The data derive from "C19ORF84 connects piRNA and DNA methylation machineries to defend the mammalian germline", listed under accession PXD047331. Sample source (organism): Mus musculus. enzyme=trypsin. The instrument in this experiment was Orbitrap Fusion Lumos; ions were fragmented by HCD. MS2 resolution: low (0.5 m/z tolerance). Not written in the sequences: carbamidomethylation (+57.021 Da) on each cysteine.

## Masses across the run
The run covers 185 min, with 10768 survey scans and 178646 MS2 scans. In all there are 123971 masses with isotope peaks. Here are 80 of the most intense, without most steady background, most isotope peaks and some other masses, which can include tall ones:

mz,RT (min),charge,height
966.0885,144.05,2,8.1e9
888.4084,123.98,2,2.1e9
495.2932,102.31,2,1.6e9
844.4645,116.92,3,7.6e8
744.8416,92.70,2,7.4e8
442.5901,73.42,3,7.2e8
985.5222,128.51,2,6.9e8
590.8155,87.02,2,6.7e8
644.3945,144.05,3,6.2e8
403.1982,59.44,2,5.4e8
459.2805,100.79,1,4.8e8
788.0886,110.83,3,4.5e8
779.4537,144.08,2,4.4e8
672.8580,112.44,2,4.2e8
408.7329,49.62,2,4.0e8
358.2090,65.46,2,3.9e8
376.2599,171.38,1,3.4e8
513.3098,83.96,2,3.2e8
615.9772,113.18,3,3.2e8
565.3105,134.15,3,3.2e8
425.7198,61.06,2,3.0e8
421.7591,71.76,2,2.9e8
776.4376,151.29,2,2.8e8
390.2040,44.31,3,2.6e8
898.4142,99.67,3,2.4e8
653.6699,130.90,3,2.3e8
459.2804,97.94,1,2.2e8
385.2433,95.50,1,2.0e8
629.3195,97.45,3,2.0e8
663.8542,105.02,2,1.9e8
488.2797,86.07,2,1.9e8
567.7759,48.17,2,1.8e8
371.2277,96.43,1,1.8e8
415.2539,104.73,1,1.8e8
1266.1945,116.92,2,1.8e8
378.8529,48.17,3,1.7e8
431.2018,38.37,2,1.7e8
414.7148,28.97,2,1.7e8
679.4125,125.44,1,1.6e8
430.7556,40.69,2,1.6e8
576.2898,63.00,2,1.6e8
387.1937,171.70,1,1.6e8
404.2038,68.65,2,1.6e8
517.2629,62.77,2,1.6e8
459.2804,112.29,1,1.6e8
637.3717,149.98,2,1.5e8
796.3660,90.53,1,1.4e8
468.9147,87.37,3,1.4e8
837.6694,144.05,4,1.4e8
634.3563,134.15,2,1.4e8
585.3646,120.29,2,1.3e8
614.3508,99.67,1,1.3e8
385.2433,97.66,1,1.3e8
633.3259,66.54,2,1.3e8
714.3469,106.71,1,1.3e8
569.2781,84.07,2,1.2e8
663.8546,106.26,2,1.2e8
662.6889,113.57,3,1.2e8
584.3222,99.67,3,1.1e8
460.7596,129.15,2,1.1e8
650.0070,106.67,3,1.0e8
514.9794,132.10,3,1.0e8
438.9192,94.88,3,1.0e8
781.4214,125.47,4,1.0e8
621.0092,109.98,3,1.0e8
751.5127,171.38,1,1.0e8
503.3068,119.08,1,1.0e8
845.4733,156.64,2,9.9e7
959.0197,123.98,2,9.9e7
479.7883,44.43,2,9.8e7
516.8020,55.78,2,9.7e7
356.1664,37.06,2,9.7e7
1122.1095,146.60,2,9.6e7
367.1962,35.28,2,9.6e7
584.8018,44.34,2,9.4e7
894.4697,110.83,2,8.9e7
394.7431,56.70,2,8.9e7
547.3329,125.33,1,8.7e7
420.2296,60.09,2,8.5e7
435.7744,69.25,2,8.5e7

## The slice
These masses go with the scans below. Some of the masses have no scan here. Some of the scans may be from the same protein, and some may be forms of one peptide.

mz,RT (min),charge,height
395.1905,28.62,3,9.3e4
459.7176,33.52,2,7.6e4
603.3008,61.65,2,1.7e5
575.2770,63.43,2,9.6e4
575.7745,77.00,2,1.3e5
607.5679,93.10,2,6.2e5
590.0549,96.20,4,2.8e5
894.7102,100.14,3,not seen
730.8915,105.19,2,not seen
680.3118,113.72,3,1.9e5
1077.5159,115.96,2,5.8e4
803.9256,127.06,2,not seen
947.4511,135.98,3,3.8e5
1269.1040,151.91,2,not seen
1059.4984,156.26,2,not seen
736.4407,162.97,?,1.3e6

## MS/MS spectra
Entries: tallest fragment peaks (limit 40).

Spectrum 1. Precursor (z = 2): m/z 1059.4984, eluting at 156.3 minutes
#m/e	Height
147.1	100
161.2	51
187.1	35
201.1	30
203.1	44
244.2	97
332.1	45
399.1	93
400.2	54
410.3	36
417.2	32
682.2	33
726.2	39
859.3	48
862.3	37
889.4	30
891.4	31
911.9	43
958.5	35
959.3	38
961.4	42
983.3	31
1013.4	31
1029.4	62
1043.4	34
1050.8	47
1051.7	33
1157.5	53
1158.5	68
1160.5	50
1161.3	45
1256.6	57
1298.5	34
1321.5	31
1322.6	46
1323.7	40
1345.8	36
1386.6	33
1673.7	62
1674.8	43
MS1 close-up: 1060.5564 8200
Ranked matches:
- N(deam)SEICQEVQAVCDALGVPK	0.98
From: Protein FAM98B (Fam98b, Q80VD1)
Fragment annotation: y1 at 147.1; y2 at 244.2; y4 at 400.2; y8 at 859.3; y9 at 958.5; y10 at 1029.4; y11 at 1157.5; y12 at 1256.6; y15 at 1673.7; b2 at 203.1; b3 at 332.1; b7 at 862.3; b8 at 961.4; b10 at 1160.5; a4 at 417.2; precursor-H2O²⁺ at 1050.8; b10 13C at 1161.3; y15 13C at 1674.8

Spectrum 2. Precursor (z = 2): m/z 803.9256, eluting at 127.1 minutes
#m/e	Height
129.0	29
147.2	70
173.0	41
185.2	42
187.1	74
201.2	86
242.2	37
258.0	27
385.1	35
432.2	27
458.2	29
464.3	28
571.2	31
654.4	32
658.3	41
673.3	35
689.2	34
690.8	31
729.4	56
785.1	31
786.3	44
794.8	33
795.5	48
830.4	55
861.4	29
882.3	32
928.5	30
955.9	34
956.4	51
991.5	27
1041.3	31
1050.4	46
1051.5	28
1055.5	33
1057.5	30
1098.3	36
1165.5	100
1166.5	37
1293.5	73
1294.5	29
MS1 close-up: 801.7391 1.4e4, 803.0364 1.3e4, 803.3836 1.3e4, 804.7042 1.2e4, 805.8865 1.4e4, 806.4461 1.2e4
Ranked matches:
- SLIQDGYTALLEQR	0.99
From: E3 ubiquitin-protein ligase TTC3 (Ttc3, O88196)
Fragment annotation: y3 at 432.2; y5 at 658.3; y6 at 729.4; y7 at 830.4; y9 at 1050.4; y10 at 1165.5; y11 at 1293.5; b8-NH3 at 861.4; a2 at 173.0; precursor-H2O²⁺ at 794.8; y9 13C at 1051.5; y10 13C at 1166.5; y11 13C at 1294.5

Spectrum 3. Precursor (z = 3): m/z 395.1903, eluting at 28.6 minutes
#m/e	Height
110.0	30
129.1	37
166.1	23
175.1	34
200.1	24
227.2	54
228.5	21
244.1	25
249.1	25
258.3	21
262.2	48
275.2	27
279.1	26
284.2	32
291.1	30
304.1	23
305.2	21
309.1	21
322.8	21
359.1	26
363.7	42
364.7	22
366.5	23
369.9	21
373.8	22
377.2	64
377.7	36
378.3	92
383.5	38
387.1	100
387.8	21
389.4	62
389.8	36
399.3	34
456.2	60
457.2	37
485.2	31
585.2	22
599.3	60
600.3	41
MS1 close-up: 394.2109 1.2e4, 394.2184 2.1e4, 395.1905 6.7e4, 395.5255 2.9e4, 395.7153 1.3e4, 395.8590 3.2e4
Ranked matches:
- SRPGSNEGHSR	0.99
From: Adhesion G protein-coupled receptor A3 (Adgra3, Q7TT36)
Fragment annotation: y1 at 175.1; y2 at 262.2; y3 at 399.3; y4 at 456.2; y5 at 585.2; y10³⁺ at 366.5; b2 at 244.1; b5 at 485.2; b6 at 599.3; y3²⁺ or b4²⁺ at 200.1; precursor-H2O³⁺ at 389.4; imm. H at 110.0

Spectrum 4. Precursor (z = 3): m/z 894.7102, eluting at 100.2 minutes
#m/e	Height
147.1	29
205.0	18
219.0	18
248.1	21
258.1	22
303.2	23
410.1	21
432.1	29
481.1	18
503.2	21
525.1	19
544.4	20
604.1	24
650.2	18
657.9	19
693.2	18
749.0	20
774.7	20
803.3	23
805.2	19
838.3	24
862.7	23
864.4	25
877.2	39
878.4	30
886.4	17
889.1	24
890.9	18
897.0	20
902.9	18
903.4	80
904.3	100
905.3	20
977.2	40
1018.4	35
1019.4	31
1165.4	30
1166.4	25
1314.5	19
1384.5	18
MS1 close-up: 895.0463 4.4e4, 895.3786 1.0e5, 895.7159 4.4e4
Ranked matches:
- SCTTESCNFVLAM(ox)M(ox)DPTTTAEQR	0.90
From: Carnitine O-palmitoyltransferase 1, liver isoform (Cpt1a, P97742)
Fragment annotation: y2 at 303.2; y3 at 432.1; y4 at 503.2; y5 at 604.1; y8 at 903.4; y9 at 1018.4; y10 at 1165.4; y13²⁺ at 749.0; b2 at 248.1; b9²⁺ at 544.4; b11²⁺ at 650.2; y8-NH3 at 886.4; y10 13C at 1166.4

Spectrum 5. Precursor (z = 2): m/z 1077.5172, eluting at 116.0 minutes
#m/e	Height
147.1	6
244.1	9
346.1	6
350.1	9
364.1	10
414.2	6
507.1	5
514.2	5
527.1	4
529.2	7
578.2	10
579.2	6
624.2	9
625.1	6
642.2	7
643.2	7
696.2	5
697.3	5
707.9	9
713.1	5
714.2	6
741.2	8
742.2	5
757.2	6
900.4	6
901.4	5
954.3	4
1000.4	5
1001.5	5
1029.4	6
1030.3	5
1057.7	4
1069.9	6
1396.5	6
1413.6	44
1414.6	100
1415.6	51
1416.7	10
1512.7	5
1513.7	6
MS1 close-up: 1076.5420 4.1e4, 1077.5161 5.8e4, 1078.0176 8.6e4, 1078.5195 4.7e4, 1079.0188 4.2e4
Ranked matches:
- EYAYDVPTSVEGSVQN(deam)GLPK	0.95
From: Adhesion G protein-coupled receptor A3 (Adgra3, Q7TT36)
Fragment annotation: y1 at 147.1; y2 at 244.1; y4 at 414.2; y5 at 529.2; y9 at 900.4; y10 at 1029.4; y14 at 1413.6; y15 at 1512.7; b3 at 364.1; b4 at 527.1; b5 at 642.2; b6 at 741.2; b3-H2O at 346.1; b5-H2O at 624.2; a6 at 713.1; b6 13C at 742.2; y15 13C at 1513.7

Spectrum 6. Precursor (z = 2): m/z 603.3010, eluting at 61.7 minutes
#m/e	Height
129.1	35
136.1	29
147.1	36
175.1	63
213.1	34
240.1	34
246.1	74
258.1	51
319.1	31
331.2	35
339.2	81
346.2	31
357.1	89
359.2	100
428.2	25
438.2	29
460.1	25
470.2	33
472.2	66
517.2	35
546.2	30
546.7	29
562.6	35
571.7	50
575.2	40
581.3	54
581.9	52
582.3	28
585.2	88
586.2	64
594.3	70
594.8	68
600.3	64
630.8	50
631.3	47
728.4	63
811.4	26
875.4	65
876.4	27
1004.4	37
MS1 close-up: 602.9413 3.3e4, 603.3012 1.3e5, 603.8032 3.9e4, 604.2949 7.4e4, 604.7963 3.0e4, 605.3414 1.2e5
Ranked matches:
- NSEM(ox)QQILAR	0.99
From: Nucleolar GTP-binding protein 2 (Gnl2, Q99LH1)
Fragment annotation: y1 at 175.1; y2 at 246.1; y3 at 359.2; y4 at 472.2; y5 at 600.3; y6 at 728.4; y7 at 875.4; y7²⁺ at 438.2; y8 at 1004.4; y9²⁺ at 546.2; b3 at 331.2; b4-H2O at 460.1; precursor-H2O²⁺ at 594.3; y7 13C at 876.4

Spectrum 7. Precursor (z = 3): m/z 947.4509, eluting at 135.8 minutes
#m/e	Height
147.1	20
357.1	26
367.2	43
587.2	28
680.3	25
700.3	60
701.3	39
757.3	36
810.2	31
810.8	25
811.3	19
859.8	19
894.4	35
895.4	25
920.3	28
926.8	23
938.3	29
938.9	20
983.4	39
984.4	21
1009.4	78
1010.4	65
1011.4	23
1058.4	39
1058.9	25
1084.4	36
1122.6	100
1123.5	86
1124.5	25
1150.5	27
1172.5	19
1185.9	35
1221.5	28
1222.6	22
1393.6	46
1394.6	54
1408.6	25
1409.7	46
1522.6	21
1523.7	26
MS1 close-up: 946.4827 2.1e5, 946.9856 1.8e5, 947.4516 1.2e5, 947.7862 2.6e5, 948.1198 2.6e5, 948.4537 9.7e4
Ranked matches:
- M(ox)RGPELGPETSM(ox)EGDVLDTLEALGYK	0.99
From: Protein FAM98B (Fam98b, Q80VD1)
Fragment annotation: y1 at 147.1; y3 at 367.2; y6 at 680.3; y8 at 894.4; y9 at 1009.4; y10 at 1122.6; y11 at 1221.5; y13 at 1393.6; y14 at 1522.6; b5 at 587.2; b6 at 700.3; b7 at 757.3; b9 at 983.4; b10 at 1084.4; b15²⁺ at 810.2; b16²⁺ at 859.8; y17-H2O²⁺ at 920.3; b22-NH3²⁺ or b22-H2O²⁺ at 1172.5; y8 13C at 895.4; b9 13C at 984.4; y10 13C at 1123.5; y11 13C at 1222.6

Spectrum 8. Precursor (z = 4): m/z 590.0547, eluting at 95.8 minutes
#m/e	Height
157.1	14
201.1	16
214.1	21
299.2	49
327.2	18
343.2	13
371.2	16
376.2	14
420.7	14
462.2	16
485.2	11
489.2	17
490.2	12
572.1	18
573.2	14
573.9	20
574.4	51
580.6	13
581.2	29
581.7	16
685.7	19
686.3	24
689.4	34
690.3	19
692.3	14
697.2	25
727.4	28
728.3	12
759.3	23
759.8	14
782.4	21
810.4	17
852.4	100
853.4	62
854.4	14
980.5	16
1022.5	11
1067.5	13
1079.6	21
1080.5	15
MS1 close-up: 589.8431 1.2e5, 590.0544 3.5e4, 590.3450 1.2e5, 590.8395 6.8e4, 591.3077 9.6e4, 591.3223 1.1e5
Ranked matches:
- KRLEEALM(ox)ADM(ox)LAHVEELAR	0.90
From: Methyl-CpG-binding domain protein 3 (Mbd3, Q9Z2D8)
Fragment annotation: y13²⁺ at 759.3; y17²⁺ at 980.5; b6 at 727.4; b7²⁺ at 420.7; b15³⁺ at 581.2; y1-H2O at 157.1; y12²⁺ or y18-H2O³⁺ at 685.7; b6 13C at 728.3

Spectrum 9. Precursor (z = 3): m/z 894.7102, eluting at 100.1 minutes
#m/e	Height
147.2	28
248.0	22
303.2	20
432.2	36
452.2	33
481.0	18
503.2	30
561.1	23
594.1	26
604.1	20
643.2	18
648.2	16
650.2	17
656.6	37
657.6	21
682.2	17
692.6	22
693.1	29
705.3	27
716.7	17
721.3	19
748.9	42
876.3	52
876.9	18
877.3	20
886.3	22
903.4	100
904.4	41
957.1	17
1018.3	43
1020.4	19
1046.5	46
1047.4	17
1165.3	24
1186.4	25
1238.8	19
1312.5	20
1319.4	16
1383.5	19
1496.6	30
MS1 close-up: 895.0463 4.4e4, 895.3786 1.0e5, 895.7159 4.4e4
The same precursor as scan 4 and at about the same time. Recurring here: that scan's y2, y3, y4, y5, y8, y9, y10 and y13²⁺.
Ranked matches:
- SCTTESCNFVLAM(ox)M(ox)DPTTTAEQR	0.99
From: Carnitine O-palmitoyltransferase 1, liver isoform (Cpt1a, P97742)
Fragment annotation: y2 at 303.2; y3 at 432.2; y4 at 503.2; y5 at 604.1; y6 at 705.3; y8 at 903.4; y8²⁺ at 452.2; y9 at 1018.3; y10 at 1165.3; y11 at 1312.5; y11²⁺ at 656.6; y12 at 1383.5; y12²⁺ at 692.6; y13 at 1496.6; y13²⁺ at 748.9; b2 at 248.0; b10 at 1186.4; b11²⁺ at 650.2; y8-NH3 at 886.3; b5-H2O at 561.1; y8 13C at 904.4

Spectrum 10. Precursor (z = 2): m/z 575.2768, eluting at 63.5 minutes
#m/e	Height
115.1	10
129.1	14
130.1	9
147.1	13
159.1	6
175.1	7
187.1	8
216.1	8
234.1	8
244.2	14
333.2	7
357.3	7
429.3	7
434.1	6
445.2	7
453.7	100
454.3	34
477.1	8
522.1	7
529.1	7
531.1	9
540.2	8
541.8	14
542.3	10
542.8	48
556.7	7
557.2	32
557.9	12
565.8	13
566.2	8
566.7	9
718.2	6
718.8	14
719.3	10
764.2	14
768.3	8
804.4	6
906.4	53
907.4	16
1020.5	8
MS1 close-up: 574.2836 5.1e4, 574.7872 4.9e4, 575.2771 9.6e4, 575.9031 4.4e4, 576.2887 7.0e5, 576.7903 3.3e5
Ranked matches:
- GGEPDM(ox)LTVSK	0.99
From: Nucleolar GTP-binding protein 2 (Gnl2, Q99LH1)
Fragment annotation: y1 at 147.1; y2 at 234.1; y3 at 333.2; y4 at 434.1; y8 at 906.4; y8²⁺ at 453.7; b2 at 115.1; b3 at 244.2; y1-H2O at 129.1; a3 at 216.1; precursor-H2O²⁺ at 566.2; y8 13C at 907.4

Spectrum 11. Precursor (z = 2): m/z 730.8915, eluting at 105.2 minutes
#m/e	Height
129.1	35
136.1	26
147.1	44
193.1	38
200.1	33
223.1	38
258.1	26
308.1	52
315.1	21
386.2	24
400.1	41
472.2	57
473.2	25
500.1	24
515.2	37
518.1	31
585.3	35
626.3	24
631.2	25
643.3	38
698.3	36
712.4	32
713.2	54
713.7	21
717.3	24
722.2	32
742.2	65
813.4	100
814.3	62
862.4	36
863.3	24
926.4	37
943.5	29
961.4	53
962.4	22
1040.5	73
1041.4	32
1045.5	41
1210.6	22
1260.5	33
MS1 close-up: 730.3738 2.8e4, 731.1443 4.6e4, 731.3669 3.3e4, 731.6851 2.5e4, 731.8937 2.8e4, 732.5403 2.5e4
Ranked matches:
- SYGLNLAVQN(deam)GPVK	0.99
From: Adhesion G protein-coupled receptor A3 (Adgra3, Q7TT36)
Fragment annotation: y1 at 147.1; y4 at 400.1; y5 at 515.2; y6 at 643.3; y7 at 742.2; y8 at 813.4; y9 at 926.4; y10 at 1040.5; y12 at 1210.6; b3 at 308.1; y1-H2O at 129.1; y6-NH3 at 626.3; b5-NH3 at 518.1; b6-NH3 at 631.2; a2 at 223.1; imm. Y at 136.1; y8 13C at 814.3; y10 13C at 1041.4

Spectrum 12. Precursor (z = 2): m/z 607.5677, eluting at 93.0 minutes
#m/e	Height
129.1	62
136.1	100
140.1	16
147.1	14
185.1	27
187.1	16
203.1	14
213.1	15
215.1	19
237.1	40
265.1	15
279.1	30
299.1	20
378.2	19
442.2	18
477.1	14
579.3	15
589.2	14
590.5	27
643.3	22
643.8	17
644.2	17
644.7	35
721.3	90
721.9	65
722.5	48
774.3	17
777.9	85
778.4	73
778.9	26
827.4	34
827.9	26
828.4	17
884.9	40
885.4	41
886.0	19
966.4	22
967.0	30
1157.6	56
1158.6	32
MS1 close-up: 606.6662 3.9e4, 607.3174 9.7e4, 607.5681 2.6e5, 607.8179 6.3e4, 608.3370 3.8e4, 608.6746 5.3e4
Ranked matches: no reliable match

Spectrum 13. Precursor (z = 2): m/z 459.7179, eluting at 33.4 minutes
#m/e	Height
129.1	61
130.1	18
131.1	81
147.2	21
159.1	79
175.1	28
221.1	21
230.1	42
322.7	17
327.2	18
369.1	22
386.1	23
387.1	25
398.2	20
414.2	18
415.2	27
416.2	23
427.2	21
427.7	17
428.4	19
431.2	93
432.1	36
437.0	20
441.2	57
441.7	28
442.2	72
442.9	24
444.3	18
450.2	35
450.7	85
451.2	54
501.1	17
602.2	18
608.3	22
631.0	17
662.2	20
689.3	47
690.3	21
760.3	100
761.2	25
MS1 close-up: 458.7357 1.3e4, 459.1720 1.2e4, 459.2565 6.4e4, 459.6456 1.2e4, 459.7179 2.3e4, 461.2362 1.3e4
Ranked matches:
- SAASTNPDR	0.99
From: Nucleolar GTP-binding protein 2 (Gnl2, Q99LH1)
Fragment annotation: y1 at 175.1; y3 at 387.1; y4 at 501.1; y5 at 602.2; y6 at 689.3; y7 at 760.3; b2 at 159.1; b3 at 230.1; y3-H2O at 369.1; a2 at 131.1; precursor-H2O²⁺ at 450.7; y6 13C at 690.3; y7 13C at 761.2

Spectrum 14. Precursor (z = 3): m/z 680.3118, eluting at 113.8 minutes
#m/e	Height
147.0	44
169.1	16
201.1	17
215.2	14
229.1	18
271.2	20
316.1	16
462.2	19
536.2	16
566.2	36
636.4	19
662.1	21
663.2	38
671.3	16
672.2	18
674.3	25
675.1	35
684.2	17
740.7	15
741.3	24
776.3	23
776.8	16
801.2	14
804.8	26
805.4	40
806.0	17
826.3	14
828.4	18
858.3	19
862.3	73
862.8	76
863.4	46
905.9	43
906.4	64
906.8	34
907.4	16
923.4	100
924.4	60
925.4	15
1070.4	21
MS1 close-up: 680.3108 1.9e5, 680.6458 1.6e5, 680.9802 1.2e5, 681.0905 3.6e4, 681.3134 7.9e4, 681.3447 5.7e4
Ranked matches:
- GGNSN(deam)GALCHFPFLYNNR	0.40
From: Fibronectin (Fn1, P11276), if the peptide is right
Fragment annotation: y4 at 566.2; y6 at 826.3; y7 at 923.4; y7²⁺ at 462.2; y8 at 1070.4; y10²⁺ at 684.2; y11²⁺ at 741.3; y12²⁺ at 776.3; y13²⁺ at 805.4; y14²⁺ at 862.8; y15²⁺ at 906.4; b3 at 229.1; b4 at 316.1; b8 at 672.2; y2-H2O at 271.2; y5-NH3 at 662.1; a3 at 201.1; precursor-H2O³⁺ at 674.3; y7 13C at 924.4

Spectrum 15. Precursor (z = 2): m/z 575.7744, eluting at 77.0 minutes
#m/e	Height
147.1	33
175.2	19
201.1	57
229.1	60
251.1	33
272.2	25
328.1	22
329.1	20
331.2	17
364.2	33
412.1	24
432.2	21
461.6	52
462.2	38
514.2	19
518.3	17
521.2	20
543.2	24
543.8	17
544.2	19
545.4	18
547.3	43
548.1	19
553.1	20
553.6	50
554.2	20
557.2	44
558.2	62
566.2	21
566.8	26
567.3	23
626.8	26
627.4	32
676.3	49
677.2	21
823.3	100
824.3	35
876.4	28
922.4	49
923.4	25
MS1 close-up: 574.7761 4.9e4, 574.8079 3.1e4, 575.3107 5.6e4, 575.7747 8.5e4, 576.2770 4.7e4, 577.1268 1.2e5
Ranked matches:
- DLVM(ox)EDTGVR	0.99
From: Nucleolar GTP-binding protein 2 (Gnl2, Q99LH1)
Fragment annotation: y1 at 175.2; y3 at 331.2; y4 at 432.2; y5 at 547.3; y6 at 676.3; y7 at 823.3; y7²⁺ at 412.1; y8 at 922.4; y8²⁺ at 461.6; y9²⁺ at 518.3; b2 at 229.1; b3 at 328.1; a2 at 201.1; precursor-H2O²⁺ at 566.8; y5 13C at 548.1; y6 13C at 677.2; y7 13C at 824.3; y8 13C at 923.4

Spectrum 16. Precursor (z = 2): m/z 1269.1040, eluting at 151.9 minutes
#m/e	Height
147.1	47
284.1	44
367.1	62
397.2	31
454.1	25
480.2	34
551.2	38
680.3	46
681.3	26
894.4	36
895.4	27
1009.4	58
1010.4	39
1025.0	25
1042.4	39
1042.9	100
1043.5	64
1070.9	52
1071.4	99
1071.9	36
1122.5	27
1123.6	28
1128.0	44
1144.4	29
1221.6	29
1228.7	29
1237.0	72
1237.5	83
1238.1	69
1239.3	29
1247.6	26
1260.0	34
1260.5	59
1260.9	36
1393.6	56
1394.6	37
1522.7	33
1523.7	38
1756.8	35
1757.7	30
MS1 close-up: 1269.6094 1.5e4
Compared with scan 7, the neutral mass is about 303.14 Da lighter. Shared peaks include that scan's y1, y3, y8, y9, y10, y11, y13 and y14. Moved by the same mass: that scan's b5 to 284.1 (b3 here), b6 to 397.2 (b4 here), b7 to 454.1 (b5 here).
Ranked matches:
- GPELGPETSM(ox)EGDVLDTLEALGYK	0.99
From: Protein FAM98B (Fam98b, Q80VD1)
Fragment annotation: y1 at 147.1; y3 at 367.1; y4 at 480.2; y8 at 894.4; y9 at 1009.4; y10 at 1122.5; y11 at 1221.6; y13 at 1393.6; y14 at 1522.7; y16 at 1756.8; y19²⁺ at 1042.9; y20²⁺ at 1071.4; y21²⁺ at 1128.0; b3 at 284.1; b4 at 397.2; b5 at 454.1; b11 at 1144.4; y5 or b6 at 551.2; y6 or b7 at 680.3; precursor-H2O²⁺ at 1260.5; precursor-NH3²⁺ at 1260.9; y9 13C at 1010.4; y13 13C at 1394.6; y14 13C at 1523.7; y16 13C at 1757.7

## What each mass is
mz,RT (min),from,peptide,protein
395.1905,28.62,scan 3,SRPGSNEGHSR,Adgra3
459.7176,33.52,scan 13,SAASTNPDR,Gnl2
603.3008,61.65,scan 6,NSEM(ox)QQILAR,Gnl2
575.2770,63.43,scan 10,GGEPDM(ox)LTVSK,Gnl2
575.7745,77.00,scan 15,DLVM(ox)EDTGVR,Gnl2
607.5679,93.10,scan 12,unknown,-
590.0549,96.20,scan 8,KRLEEALM(ox)ADM(ox)LAHVEELAR,Mbd3
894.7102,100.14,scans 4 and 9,SCTTESCNFVLAM(ox)M(ox)DPTTTAEQR,Cpt1a
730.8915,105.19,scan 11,SYGLNLAVQN(deam)GPVK,Adgra3
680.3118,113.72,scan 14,GGNSN(deam)GALCHFPFLYNNR (only a guess),"Fn1, if the peptide is right"
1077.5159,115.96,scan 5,EYAYDVPTSVEGSVQN(deam)GLPK,Adgra3
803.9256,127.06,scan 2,SLIQDGYTALLEQR,Ttc3
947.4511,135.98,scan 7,M(ox)RGPELGPETSM(ox)EGDVLDTLEALGYK,Fam98b
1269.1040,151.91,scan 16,GPELGPETSM(ox)EGDVLDTLEALGYK,Fam98b
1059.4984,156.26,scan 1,N(deam)SEICQEVQAVCDALGVPK,Fam98b
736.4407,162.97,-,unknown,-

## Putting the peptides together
- Scans 1, 7 and 16: 3 peptides of Protein FAM98B (Fam98b, Q80VD1). These scans cover residues 1-26 and 143-161 of its 429 residues.
- Scans 3, 5 and 11: 3 peptides of Adhesion G protein-coupled receptor A3 (Adgra3, Q7TT36). These scans cover residues 1178-1208 and 1269-1282 of its 1310 residues.
- Scans 6, 10, 13 and 15: 4 peptides of Nucleolar GTP-binding protein 2 (Gnl2, Q99LH1). These scans cover residues 15-23, 181-190, 435-445 and 519-528 of its 728 residues.